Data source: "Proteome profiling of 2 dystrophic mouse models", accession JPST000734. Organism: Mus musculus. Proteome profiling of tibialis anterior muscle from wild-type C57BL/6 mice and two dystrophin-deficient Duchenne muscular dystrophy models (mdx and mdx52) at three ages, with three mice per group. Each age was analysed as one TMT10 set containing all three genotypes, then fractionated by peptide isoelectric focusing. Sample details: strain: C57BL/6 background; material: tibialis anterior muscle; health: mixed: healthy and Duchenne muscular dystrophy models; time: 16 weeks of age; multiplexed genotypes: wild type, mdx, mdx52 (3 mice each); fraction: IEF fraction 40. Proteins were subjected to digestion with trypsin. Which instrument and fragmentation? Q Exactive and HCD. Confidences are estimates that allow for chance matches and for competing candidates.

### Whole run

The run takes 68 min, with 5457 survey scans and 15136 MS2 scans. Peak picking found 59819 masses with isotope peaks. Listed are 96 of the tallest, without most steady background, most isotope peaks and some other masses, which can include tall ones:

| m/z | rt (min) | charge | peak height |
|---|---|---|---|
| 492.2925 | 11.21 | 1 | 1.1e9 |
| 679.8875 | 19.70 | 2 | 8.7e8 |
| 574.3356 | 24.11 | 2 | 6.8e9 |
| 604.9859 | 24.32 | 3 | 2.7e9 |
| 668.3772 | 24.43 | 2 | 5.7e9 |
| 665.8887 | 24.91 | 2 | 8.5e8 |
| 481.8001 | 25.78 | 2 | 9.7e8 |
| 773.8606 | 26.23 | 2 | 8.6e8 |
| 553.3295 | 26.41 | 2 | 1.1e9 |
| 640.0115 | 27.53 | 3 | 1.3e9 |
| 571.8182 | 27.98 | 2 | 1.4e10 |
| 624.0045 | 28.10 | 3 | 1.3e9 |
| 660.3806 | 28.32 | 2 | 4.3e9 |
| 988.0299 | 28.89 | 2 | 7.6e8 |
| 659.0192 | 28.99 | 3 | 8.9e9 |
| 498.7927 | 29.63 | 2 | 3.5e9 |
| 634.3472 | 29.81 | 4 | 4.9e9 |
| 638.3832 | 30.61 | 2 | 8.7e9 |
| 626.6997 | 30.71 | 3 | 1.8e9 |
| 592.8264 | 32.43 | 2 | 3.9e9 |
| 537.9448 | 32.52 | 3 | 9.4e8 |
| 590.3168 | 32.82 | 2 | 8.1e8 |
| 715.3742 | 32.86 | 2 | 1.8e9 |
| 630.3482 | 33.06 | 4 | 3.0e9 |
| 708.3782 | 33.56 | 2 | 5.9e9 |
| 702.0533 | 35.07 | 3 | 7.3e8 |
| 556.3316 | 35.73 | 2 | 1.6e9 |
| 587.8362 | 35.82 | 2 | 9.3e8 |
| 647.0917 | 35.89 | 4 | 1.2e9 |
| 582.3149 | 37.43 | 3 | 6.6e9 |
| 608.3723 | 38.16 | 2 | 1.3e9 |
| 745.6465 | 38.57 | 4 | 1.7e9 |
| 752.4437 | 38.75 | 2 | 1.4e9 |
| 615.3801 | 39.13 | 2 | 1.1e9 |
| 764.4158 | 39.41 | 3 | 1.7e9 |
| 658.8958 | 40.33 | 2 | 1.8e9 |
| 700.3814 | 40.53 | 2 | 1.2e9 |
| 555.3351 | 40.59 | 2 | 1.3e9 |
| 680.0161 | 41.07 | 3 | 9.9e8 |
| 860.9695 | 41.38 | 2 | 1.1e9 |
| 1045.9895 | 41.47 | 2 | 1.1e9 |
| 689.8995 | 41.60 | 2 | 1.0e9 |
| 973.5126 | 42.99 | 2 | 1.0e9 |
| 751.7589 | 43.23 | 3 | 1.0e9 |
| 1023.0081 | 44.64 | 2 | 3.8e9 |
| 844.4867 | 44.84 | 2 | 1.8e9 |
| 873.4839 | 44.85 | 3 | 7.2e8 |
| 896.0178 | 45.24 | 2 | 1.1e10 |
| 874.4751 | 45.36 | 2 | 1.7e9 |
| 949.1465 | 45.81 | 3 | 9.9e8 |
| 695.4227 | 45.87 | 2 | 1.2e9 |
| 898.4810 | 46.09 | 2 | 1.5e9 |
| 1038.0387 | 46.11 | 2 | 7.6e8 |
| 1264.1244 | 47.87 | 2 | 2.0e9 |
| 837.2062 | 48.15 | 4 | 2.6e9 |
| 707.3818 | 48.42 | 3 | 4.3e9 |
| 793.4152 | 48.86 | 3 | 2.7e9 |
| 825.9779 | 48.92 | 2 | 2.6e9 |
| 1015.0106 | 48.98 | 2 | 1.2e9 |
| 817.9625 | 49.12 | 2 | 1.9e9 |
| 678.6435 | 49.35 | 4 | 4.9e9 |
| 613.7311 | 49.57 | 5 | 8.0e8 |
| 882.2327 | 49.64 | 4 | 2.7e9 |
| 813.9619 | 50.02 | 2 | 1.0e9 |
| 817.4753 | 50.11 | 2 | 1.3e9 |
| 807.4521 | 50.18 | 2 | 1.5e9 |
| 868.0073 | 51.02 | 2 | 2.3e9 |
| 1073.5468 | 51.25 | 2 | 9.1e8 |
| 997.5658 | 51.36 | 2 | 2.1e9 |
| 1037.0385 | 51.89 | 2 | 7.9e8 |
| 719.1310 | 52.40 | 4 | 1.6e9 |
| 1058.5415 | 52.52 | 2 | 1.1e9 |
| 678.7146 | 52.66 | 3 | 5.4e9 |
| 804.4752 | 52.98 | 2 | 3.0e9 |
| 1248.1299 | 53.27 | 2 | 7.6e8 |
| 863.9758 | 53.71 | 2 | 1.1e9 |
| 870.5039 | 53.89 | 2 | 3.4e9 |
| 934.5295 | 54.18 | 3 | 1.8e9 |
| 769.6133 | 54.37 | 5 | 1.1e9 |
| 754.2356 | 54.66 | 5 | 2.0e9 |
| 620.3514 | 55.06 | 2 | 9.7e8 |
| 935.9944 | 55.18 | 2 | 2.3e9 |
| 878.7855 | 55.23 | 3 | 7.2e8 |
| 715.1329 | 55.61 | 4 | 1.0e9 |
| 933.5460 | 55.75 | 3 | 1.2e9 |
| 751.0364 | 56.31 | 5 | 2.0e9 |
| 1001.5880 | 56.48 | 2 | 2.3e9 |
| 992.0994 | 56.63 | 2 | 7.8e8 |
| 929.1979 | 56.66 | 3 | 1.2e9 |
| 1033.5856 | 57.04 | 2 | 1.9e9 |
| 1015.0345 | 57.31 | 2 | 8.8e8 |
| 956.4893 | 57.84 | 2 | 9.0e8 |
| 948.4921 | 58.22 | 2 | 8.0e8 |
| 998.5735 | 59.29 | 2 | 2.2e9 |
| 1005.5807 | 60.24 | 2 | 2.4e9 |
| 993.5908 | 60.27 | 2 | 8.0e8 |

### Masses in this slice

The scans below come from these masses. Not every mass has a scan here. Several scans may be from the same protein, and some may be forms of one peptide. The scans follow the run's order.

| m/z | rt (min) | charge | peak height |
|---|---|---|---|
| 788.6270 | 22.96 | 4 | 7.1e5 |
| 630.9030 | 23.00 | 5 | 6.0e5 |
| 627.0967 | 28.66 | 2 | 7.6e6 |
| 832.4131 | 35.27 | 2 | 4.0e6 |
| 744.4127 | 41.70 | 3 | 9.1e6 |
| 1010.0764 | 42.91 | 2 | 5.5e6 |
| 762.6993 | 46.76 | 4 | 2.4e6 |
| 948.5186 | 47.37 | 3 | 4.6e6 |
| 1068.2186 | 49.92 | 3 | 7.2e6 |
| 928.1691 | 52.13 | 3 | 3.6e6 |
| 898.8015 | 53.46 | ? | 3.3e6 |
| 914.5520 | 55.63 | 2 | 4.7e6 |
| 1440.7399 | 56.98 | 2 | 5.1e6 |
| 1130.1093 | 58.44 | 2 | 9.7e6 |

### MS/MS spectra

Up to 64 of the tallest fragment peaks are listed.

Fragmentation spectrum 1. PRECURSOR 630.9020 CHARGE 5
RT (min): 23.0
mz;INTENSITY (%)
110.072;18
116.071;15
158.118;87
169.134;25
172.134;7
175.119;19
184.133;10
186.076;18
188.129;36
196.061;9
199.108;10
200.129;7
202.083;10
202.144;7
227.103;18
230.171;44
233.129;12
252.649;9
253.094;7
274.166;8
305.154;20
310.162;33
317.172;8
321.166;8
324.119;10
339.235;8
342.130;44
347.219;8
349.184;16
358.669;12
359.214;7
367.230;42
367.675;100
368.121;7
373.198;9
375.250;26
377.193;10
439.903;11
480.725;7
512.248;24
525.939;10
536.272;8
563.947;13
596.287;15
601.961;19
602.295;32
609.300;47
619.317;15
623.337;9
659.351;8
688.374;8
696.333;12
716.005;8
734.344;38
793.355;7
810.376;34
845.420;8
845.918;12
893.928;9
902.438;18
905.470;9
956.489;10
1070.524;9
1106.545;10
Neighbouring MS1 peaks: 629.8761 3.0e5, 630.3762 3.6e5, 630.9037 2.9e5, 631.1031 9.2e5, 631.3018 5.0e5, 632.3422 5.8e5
Fragment assignments: y1 +R 175.119 | y3 +SS 349.184 | y4 +Y 512.248 | y5 +P 609.300 | y5(2+) 305.154 | y6 +S 696.333 | y7 +N 810.376 | b1 +[TMT6plex]-H 367.230 | b2(2+) +H 252.649 | b3 +D 619.317 | b3(2+) 310.162 | b4 +D 734.344 | b4(2+) 367.675 | b6(2+) +PE 480.725 | b7(2+) +K[TMT6plex] 659.351 | b7(3+) 439.903 | b10(2+) +EQD 845.420 | b10(3+) 563.947 | b11(2+) +N 902.438 | b11(3+) 601.961 | y7-NH3 793.355 | b4-H2O(2+) 358.669 | b11-NH3(2+) 893.928 | a1 339.235 | internal-PE-CO 199.108 | internal-NS 202.083 | internal-PE 227.103 | internal-HD 253.094 | internal-DPE-H2O 324.119 | internal-DPE 342.130 | internal-HDD 368.121 | internal-PEK[TMT6plex]EQD 956.489 | Imm-H 110.072 | tag ion 230.171 | b11(3+) 13C 602.295 | b10(2+) 13C 845.918
Candidate: [TMT6plex]-HHDDPEK[TMT6plex]EQDNPEDPVNSPYSSR
Chance of being right: 0.99
Could also be: n/a
Source protein: Glucose-6-phosphate exchanger SLC37A2 (Slc37a2, Q9WU81)

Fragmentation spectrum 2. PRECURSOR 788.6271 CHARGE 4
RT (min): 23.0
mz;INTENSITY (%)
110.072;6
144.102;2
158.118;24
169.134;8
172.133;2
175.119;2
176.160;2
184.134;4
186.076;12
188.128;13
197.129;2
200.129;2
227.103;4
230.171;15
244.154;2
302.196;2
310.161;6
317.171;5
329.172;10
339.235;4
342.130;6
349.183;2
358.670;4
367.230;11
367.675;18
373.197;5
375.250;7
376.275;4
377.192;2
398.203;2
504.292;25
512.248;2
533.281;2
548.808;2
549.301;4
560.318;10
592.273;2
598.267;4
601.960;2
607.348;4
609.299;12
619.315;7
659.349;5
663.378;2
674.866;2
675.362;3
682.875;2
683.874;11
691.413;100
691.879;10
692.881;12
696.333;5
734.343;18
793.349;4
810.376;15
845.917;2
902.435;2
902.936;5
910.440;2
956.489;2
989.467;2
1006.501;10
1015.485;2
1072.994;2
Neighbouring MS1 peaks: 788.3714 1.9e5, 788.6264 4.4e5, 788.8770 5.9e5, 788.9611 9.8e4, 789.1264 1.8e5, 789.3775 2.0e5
Fragment assignments: y1 +R 175.119 | y3 +SS 349.183 | y4 +Y 512.248 | y5 +P 609.299 | y6 +S 696.333 | y7 +N 810.376 | y9 +PV 1006.501 | b1 +[TMT6plex]-H 367.230 | b2 +H 504.292 | b3 +D 619.315 | b3(2+) 310.161 | b4 +D 734.343 | b4(2+) 367.675 | b7(2+) +PEK[TMT6plex] 659.349 | b11(2+) 902.435 | b11(3+) 601.960 | b13(2+) +PE 1015.485 | b14(2+) +D 1072.994 | y5-NH3 592.273 | y7-NH3 793.349 | y9-NH3 989.467 | b4-H2O(2+) 358.670 | a1 339.235 | internal-DPE 342.130 | internal-PVNS 398.203 | internal-PEK[TMT6plex]EQD 956.489 | Imm-H 110.072 | tag ion 230.171 | b11(2+) 13C 902.936
Candidate: [TMT6plex]-HHDDPEK[TMT6plex]EQDNPEDPVNSPYSSR at M+1
Chance of being right: 0.99
Could also be: n/a
Source protein: Glucose-6-phosphate exchanger SLC37A2 (Slc37a2, Q9WU81)

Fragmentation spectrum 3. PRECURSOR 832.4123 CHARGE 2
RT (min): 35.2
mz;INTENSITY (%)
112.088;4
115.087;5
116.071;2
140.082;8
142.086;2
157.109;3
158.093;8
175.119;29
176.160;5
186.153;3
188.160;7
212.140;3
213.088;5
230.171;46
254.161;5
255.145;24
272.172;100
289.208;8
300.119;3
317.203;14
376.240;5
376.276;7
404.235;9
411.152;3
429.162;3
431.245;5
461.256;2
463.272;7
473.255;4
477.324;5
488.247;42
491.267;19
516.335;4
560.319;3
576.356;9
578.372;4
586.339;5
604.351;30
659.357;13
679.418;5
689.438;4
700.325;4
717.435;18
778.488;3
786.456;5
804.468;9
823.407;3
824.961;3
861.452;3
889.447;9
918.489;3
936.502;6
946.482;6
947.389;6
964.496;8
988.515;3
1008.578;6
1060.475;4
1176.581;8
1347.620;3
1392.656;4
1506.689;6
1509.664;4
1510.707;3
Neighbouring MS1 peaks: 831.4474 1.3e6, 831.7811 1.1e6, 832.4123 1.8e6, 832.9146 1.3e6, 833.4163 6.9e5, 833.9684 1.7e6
Fragment assignments: y1 +R 175.119 | y2 +P 272.172 | y4 +SE 488.247 | y6 +PD 700.325 | y8 +SC[Carbamidomethyl] 947.389 | y9 +L 1060.475 | y12 +SSL 1347.620 | b1 +[TMT6plex]-S 317.203 | b2 +S 404.235 | b3 +S 491.267 | b4 +L 604.351 | b5 +L 717.435 | b6 +S 804.468 | b7 +C[Carbamidomethyl] 964.496 | b9 +PD 1176.581 | b11 +SE 1392.656 | y1-H2O 157.109 | y1-NH3 158.093 | y2-H2O 254.161 | y2-NH3 255.145 | b3-H2O 473.255 | b4-H2O 586.339 | b6-H2O 786.456 | b7-H2O 946.482 | a1 289.208 | a2 376.240 | a3 463.272 | a4 576.356 | a5 689.438 | a7 936.502 | precursor-H2O(2+) 823.407 | internal-PD 213.088 | internal-PDS 300.119 | internal-PDSE 429.162 | Imm-R-NH3 112.088 | tag ion 230.171
Candidate: [TMT6plex]-SSSLLSC[Carbamidomethyl]PDSEPR
Chance of being right: 0.99
Could also be: n/a
Source protein: DDB1- and CUL4-associated factor 6 (Dcaf6, Q9DC22)

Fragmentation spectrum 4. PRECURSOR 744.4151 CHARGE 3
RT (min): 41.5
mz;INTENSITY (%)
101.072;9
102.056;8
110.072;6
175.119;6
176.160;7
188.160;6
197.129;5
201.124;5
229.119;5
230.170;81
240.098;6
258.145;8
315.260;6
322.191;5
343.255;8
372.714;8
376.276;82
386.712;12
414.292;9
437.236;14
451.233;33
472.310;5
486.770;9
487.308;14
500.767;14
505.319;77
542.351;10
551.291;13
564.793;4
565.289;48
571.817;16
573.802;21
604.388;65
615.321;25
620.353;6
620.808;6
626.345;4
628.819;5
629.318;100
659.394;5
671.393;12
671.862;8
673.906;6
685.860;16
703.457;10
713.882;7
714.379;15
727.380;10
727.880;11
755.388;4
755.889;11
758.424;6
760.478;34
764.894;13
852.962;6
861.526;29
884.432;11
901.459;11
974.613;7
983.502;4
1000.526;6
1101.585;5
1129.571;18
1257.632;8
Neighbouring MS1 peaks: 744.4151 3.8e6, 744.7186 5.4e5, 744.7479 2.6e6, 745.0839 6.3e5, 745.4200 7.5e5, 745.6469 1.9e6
Fragment assignments: y1 +K[TMT6plex] 376.276 | y2 +E 505.319 | y3 +V 604.388 | y4 +V 703.457 | y5 +G 760.478 | y6 +T 861.526 | y7 +L 974.613 | b3(2+) +[TMT6plex]-QRE 322.191 | b4(2+) +E 386.712 | b5 +E 901.459 | b5(2+) 451.233 | b6 +V 1000.526 | b6(2+) 500.767 | b7 +E 1129.571 | b7(2+) 565.289 | b8 +Q 1257.632 | b8(2+) 629.318 | b9(2+) +L 685.860 | b11(2+) +TG 764.894 | y2-H2O 487.308 | b3-NH3 626.345 | b4-NH3 755.388 | b5-NH3 884.432 | b6-NH3 983.502 | b8-NH3(2+) 620.808 | b10-H2O(2+) 727.380 | b11-H2O(2+) 755.889 | internal-EV-CO 201.124 | internal-EV 229.119 | internal-TGV 258.145 | Imm-Q 101.072 | Imm-E 102.056 | tag ion 230.170 | b10-H2O(2+) 13C 727.880
Candidate: [TMT6plex]-QREEEVEQLTGVVEK[TMT6plex]
Chance of being right: 0.98
Could also be: n/a
Source protein: A-kinase anchor protein 9 (Akap9, Q70FJ1)

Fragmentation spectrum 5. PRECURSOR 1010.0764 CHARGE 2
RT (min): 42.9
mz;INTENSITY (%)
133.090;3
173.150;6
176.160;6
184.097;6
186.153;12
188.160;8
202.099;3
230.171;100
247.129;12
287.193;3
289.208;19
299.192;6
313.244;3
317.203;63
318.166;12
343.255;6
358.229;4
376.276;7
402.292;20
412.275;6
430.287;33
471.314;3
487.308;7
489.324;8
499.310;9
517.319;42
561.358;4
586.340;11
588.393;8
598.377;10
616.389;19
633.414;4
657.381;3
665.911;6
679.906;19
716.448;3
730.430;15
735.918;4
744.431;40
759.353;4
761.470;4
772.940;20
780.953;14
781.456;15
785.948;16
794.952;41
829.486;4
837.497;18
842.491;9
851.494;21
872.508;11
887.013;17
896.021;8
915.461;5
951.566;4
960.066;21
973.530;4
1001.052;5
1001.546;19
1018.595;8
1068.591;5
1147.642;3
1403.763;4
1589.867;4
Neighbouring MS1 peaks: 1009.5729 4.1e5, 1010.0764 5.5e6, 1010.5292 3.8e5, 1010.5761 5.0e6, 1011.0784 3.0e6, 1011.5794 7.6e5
Fragment assignments: y1 +K[TMT6plex] 376.276 | y6 1018.595 | y7 +E 1147.642 | y9 +QQ 1403.763 | y11 +SV 1589.867 | b1 +[TMT6plex]-S 317.203 | b2 +I 430.287 | b3 +S 517.319 | b4 +V 616.389 | b6 +QQ 872.508 | b7 +E 1001.546 | b2-H2O 412.275 | b3-H2O 499.310 | b4-H2O 598.377 | a1 289.208 | a2 402.292 | a3 489.324 | a4 588.393 | tag ion 230.171
Candidate: [TMT6plex]-SISVQQEK[Succinyl]ETIAK[TMT6plex]
Chance of being right: 0.35
Could also be: n/a
Source protein: ATP synthase peripheral stalk subunit b, mitochondrial (Atp5pb, Q9CQQ7), if the peptide is right

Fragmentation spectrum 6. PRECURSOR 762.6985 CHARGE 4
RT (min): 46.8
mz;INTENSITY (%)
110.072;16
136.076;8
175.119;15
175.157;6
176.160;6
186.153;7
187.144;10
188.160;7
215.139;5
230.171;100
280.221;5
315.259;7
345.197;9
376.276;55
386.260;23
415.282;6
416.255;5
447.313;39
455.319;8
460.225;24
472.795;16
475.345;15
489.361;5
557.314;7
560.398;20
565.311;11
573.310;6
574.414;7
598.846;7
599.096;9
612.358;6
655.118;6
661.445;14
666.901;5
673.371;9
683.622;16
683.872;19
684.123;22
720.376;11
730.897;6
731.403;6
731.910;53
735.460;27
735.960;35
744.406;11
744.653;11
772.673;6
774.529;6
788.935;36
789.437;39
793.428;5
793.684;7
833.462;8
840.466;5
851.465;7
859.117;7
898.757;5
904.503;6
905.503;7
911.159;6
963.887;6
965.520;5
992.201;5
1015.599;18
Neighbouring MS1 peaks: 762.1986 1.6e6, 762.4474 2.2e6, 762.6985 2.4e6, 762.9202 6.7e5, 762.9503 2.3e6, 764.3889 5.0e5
Fragment assignments: y1 +K[TMT6plex] 376.276 | y2 +V 475.345 | y3 +V 574.414 | y7 1015.599 | y9(2+) +PK[TMT6plex] 735.460 | b1 +[TMT6plex]-D 345.197 | b2 +D 460.225 | b3 +L 573.310 | b4 +F 720.376 | b5 +L 833.462 | b6 +A 904.503 | b8(2+) +AK[TMT6plex] 666.901 | b10(2+) +ED 788.935 | internal-AK[TMT6plex]ED 673.371 | tag ion 230.171 | y9(2+) 13C 735.960 | b10(2+) 13C 789.437 | b6 13C 905.503
Candidate: [TMT6plex]-DDLFLAAK[TMT6plex]EDPK[TMT6plex]PSQEVVK[TMT6plex] at M+2
Chance of being right: 0.99
Could also be: n/a
Source protein: Histone-lysine N-methyltransferase Smyd1 (Smyd1, P97443)

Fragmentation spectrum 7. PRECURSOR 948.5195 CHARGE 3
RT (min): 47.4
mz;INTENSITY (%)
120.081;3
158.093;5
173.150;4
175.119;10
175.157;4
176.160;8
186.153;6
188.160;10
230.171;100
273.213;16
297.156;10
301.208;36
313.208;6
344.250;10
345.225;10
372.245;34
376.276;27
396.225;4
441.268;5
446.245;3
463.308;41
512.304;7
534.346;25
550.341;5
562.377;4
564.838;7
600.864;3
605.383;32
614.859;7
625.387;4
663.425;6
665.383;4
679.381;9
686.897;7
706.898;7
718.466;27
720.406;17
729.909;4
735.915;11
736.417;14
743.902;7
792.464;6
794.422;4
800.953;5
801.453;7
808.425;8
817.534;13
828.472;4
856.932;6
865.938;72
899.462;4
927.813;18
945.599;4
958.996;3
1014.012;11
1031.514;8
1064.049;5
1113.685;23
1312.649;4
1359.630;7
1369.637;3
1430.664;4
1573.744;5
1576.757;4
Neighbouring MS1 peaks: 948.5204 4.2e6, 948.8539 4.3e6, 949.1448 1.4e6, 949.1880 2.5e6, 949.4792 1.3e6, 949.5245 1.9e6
Fragment assignments: y1 +K[TMT6plex] 376.276 | y2 +S 463.308 | y3 +A 534.346 | y4 +A 605.383 | y5 +L 718.466 | y6 +V 817.534 | y7 +Q 945.599 | y9 +PA 1113.685 | b1 +[TMT6plex]-A 301.208 | b2 +A 372.245 | b6(2+) 550.341 | b7(2+) +E 614.859 | b8(2+) +E 679.381 | b9(2+) +E 743.902 | b10(2+) +E 808.425 | b11(2+) +D 865.938 | b14(2+) +PAQ 1014.012 | b11-H2O(2+) 856.932 | a1 273.213 | a2 344.250 | internal-PAQ 297.156 | internal-PAQV 396.225 | tag ion 230.171
Candidate: [TMT6plex]-AAPLC[Carbamidomethyl]K[TMT6plex]EEEEDPAQVLAASK[TMT6plex]
Chance of being right: 0.99
Could also be: n/a
Source protein: Ubiquitin carboxyl-terminal hydrolase MINDY-2 (Mindy2, Q6PDI6)

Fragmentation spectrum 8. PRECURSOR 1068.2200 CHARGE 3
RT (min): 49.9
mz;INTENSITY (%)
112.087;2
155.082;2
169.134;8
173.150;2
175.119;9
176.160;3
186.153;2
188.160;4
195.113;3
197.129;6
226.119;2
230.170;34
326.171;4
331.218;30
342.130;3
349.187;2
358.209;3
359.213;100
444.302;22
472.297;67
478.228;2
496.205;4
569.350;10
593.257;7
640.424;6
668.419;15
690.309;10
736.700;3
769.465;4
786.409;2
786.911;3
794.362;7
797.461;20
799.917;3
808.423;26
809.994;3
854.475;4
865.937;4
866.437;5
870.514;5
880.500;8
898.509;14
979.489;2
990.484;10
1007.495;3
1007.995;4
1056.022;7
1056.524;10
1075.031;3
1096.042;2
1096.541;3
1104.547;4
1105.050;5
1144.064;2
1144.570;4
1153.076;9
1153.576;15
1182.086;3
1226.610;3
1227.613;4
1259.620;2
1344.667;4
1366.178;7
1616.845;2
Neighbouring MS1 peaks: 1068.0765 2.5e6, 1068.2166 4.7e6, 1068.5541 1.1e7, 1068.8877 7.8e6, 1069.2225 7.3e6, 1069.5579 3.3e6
Fragment assignments: y1 +R 175.119 | y7 794.362 | y9 +PV 990.484 | y15(2+) 808.423 | y16(2+) +D 865.937 | y19(2+) +GPE 1007.495 | y20(2+) +P 1056.022 | y21(2+) +P 1104.547 | y22(2+) +P 1153.076 | y26(2+) 1366.178 | b1 +[TMT6plex]-E 359.213 | b2 +L 472.297 | b3 +P 569.350 | b4 +V 668.419 | b5 +E 797.461 | b6 +T 898.509 | y11-NH3 1226.610 | y15-NH3(2+) 799.917 | y21-NH3(2+) 1096.042 | y22-H2O(2+) 1144.064 | y22-NH3(2+) 1144.570 | b6-H2O 880.500 | a1 331.218 | a2 444.302 | a4 640.424 | a5 769.465 | a6 870.514 | internal-PG 155.082 | internal-PV-CO 169.134 | internal-PP 195.113 | internal-PV 197.129 | internal-PGA 226.119 | internal-PVE 326.171 | internal-PED 342.130 | internal-PPPG 349.187 | internal-PPGPE 478.228 | internal-PGPED 496.205 | internal-PPGPED 593.257 | Imm-R-NH3 112.087 | tag ion 230.170 | y16(2+) 13C 866.437 | y19(2+) 13C 1007.995 | y20(2+) 13C 1056.524 | y21-NH3(2+) 13C 1096.541 | y21(2+) 13C 1105.050 | y22(2+) 13C 1153.576 | y11-NH3 13C 1227.613
Candidate: [TMT6plex]-ELPVETPPPGPEDSLATPRPVPGAC[Carbamidomethyl]FSR
Chance of being right: 0.99
Could also be: n/a
Source protein: Protein adenylyltransferase SelO, mitochondrial (Selenoo, Q9DBC0)

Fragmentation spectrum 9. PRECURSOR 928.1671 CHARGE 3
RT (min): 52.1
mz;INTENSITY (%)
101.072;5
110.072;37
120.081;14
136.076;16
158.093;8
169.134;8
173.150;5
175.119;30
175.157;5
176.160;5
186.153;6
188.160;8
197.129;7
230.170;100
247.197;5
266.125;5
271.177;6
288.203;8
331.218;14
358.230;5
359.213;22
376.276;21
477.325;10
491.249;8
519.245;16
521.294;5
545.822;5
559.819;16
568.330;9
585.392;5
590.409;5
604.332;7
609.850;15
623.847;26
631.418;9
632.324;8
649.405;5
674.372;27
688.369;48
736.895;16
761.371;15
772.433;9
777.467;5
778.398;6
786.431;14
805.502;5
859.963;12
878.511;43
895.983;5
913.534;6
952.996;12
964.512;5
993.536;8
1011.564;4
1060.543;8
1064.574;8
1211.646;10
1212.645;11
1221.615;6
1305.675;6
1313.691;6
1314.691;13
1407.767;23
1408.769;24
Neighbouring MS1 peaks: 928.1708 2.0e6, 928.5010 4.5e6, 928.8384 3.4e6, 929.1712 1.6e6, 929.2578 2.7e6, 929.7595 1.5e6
Fragment assignments: y1 +R 175.119 | y2 +L 288.203 | y6 777.467 | y7 +T 878.511 | y8 +D 993.536 | y9 +A 1064.574 | y10 +F 1211.646 | y12 +PV 1407.767 | y15(2+) +K[TMT6plex]QE 1011.564 | y18(2+) +C[Carbamidomethyl]LE 1212.645 | b1 +[TMT6plex]-E 359.213 | b2 +C[Carbamidomethyl] 519.245 | b3 +L 632.324 | b4 +E 761.371 | b5(2+) +K[TMT6plex] 559.819 | b6(2+) +Q 623.847 | b7(2+) +E 688.369 | b8(2+) +P 736.895 | b9(2+) +V 786.431 | b10(2+) +F 859.963 | b12(2+) +AD 952.996 | b14(2+) +TN 1060.543 | y1-NH3 158.093 | y2-NH3 271.177 | a1 331.218 | a2 491.249 | a3 604.332 | internal-PV-CO 169.134 | internal-PV 197.129 | Imm-Q 101.072 | Imm-F 120.081 | Imm-Y 136.076 | tag ion 230.170 | y12 13C 1408.769
Candidate: [TMT6plex]-EC[Carbamidomethyl]LEK[TMT6plex]QEPVFADTNLYVLR
Chance of being right: 0.99
Could also be: n/a
Source protein: Histone-lysine N-methyltransferase Smyd1 (Smyd1, P97443)

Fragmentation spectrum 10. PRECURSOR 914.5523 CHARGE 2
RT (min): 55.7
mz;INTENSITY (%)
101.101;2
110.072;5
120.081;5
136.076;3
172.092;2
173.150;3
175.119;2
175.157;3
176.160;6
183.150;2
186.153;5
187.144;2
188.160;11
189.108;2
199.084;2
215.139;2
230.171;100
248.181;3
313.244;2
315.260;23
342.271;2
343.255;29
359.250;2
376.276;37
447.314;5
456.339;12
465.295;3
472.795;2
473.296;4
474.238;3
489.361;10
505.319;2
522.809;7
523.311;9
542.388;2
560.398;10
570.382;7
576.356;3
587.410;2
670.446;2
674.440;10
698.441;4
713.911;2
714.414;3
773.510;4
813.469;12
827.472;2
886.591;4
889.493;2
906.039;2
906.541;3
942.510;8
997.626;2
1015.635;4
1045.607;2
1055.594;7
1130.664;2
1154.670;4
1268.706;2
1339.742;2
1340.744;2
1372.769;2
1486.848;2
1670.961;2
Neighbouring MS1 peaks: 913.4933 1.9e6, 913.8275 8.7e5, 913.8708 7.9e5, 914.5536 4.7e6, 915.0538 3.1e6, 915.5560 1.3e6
Fragment assignments: y1 +K[TMT6plex] 376.276 | y2 +L 489.361 | y3 +A 560.398 | y4 +N 674.440 | y5 +V 773.510 | y6 +L 886.591 | y7 +E 1015.635 | y8 +D 1130.664 | y10 +NQ 1372.769 | b1 +[TMT6plex]-I 343.255 | b2 +L 456.339 | b3 +N 570.382 | b4 +Q 698.441 | b5 +D 813.469 | b6 +E 942.510 | b7 +L 1055.594 | b8 +V 1154.670 | b9 +N 1268.706 | b10 +A 1339.742 | y1-NH3 359.250 | y7-H2O 997.626 | a1 315.260 | a3 542.388 | a4 670.446 | precursor-NH3(2+) 906.039 | tag ion 230.171 | precursor-NH3(2+) 13C 906.541 | b10 13C 1340.744
Candidate: [TMT6plex]-ILNQDELVNALK[TMT6plex]
Chance of being right: 0.99
Could also be: n/a
Source protein: EGF domain-specific O-linked N-acetylglucosamine transferase (Eogt, Q8BYW9)

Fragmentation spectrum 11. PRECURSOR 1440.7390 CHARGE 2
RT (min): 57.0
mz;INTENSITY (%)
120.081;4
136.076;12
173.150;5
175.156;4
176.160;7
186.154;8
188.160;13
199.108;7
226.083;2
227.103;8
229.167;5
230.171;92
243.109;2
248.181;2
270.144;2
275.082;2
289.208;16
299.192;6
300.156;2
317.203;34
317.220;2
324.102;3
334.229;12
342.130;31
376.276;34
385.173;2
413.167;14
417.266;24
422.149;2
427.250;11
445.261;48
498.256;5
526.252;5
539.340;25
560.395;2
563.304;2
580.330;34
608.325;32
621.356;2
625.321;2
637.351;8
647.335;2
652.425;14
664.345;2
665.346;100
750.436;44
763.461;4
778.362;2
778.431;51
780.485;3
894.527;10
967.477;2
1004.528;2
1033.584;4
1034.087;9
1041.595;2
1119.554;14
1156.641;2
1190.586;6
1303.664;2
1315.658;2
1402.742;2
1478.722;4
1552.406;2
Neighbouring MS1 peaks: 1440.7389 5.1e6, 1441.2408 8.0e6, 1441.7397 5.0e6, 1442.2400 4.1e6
Fragment assignments: y1 +K[TMT6plex] 376.276 | y2 +Y 539.340 | y3 +L 652.425 | y4 +Q 780.485 | y5 +N 894.527 | y6 +F 1041.595 | y8 +C[Carbamidomethyl]N 1315.658 | y9 +Y 1478.722 | b1 +[TMT6plex]-S 317.203 | b2 +Q 445.261 | b3 +Y 608.325 | b4 +G 665.346 | b5 +L 778.431 | b7 +PE 1004.528 | b8 +D 1119.554 | b9 +A 1190.586 | b10 +I 1303.664 | b11 +V 1402.742 | y4-NH3 763.461 | b2-H2O 427.250 | b4-H2O 647.335 | a1 289.208 | a2 417.266 | a3 580.330 | a4 637.351 | a5 750.436 | internal-PE-CO 199.108 | internal-PE 227.103 | internal-NQ 243.109 | internal-C[Carbamidomethyl]N 275.082 | internal-DAI 300.156 | internal-YC[Carbamidomethyl] 324.102 | internal-PED 342.130 | internal-PEDA 413.167 | internal-C[Carbamidomethyl]NF 422.149 | internal-PEDAI 526.252 | internal-PEDAIV 625.321 | Imm-F 120.081 | Imm-Y 136.076 | tag ion 230.171
Candidate: [TMT6plex]-SQYGLPEDAIVYC[Carbamidomethyl]NFNQLYK[TMT6plex]
Chance of being right: 0.99
Could also be: n/a
Source protein: UDP-N-acetylglucosamine--peptide N-acetylglucosaminyltransferase 110 kDa subunit (Ogt, Q8CGY8)

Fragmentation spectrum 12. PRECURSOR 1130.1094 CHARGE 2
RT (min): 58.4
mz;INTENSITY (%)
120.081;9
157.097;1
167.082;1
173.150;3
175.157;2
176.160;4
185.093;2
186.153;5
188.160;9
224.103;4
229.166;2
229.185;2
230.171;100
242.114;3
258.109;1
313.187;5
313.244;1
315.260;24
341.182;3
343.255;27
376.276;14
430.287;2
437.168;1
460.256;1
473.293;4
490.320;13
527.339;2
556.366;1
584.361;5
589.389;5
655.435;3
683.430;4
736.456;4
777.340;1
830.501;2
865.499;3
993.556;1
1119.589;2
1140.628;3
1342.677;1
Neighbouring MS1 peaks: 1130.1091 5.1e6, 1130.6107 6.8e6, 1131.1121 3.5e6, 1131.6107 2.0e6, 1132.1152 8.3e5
Fragment assignments: y1 +K[TMT6plex] 376.276 | y2 +N 490.320 | y3 +V 589.389 | y4 +F 736.456 | y5 +E 865.499 | y6 +Q 993.556 | y7 +F 1140.628 | y9 +SD 1342.677 | b1 +[TMT6plex]-L 343.255 | b3 +PS 527.339 | b4 +G 584.361 | b5 +V 683.430 | b6 +F 830.501 | b9 +SSD 1119.589 | y2-NH3 473.293 | a1 315.260 | a4 556.366 | a5 655.435 | internal-GV 157.097 | internal-PS-H2O 167.082 | internal-PS 185.093 | internal-PSG-H2O 224.103 | internal-PSG 242.114 | internal-QE 258.109 | internal-PSGV 341.182 | internal-FSSD 437.168 | Imm-F 120.081 | tag ion 230.171
Candidate: [TMT6plex]-LPSGVFSSDFQEFVNK[TMT6plex]
Chance of being right: 0.99
Could also be: n/a
Source protein: Dual specificity mitogen-activated protein kinase kinase 2 (Map2k2, Q63932)

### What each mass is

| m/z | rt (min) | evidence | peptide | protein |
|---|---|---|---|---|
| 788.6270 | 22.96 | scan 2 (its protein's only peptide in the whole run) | [TMT6plex]-HHDDPEK[TMT6plex]EQDNPEDPVNSPYSSR at M+1 | Slc37a2 (rests on one peptide) |
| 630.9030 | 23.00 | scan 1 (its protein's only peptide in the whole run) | [TMT6plex]-HHDDPEK[TMT6plex]EQDNPEDPVNSPYSSR | Slc37a2 (rests on one peptide) |
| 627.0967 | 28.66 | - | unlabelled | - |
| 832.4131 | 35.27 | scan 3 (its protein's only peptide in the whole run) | [TMT6plex]-SSSLLSC[Carbamidomethyl]PDSEPR | Dcaf6 (rests on one peptide) |
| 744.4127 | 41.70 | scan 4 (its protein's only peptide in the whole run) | [TMT6plex]-QREEEVEQLTGVVEK[TMT6plex] | Akap9 (rests on one peptide) |
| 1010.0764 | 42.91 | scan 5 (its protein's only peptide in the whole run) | [TMT6plex]-SISVQQEK[Succinyl]ETIAK[TMT6plex] (only a guess) | Atp5pb, if the peptide is right (rests on one peptide) |
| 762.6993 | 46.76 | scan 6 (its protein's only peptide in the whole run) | [TMT6plex]-DDLFLAAK[TMT6plex]EDPK[TMT6plex]PSQEVVK[TMT6plex] at M+2 | Smyd1 (rests on one peptide) |
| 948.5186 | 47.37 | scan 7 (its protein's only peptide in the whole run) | [TMT6plex]-AAPLC[Carbamidomethyl]K[TMT6plex]EEEEDPAQVLAASK[TMT6plex] | Mindy2 (rests on one peptide) |
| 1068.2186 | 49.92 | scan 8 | [TMT6plex]-ELPVETPPPGPEDSLATPRPVPGAC[Carbamidomethyl]FSR | Selenoo |
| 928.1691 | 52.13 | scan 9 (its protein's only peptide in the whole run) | [TMT6plex]-EC[Carbamidomethyl]LEK[TMT6plex]QEPVFADTNLYVLR | Smyd1 (rests on one peptide) |
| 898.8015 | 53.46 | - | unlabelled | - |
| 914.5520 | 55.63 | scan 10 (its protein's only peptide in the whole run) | [TMT6plex]-ILNQDELVNALK[TMT6plex] | Eogt (rests on one peptide) |
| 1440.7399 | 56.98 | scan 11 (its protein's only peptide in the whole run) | [TMT6plex]-SQYGLPEDAIVYC[Carbamidomethyl]NFNQLYK[TMT6plex] | Ogt (rests on one peptide) |
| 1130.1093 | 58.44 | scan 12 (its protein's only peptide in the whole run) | [TMT6plex]-LPSGVFSSDFQEFVNK[TMT6plex] | Map2k2 (rests on one peptide) |

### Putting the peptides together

- Scans 6 and 9: 2 peptides of Histone-lysine N-methyltransferase Smyd1 (Smyd1, P97443). These scans cover residues 285-303 and 334-352 of its 490 residues.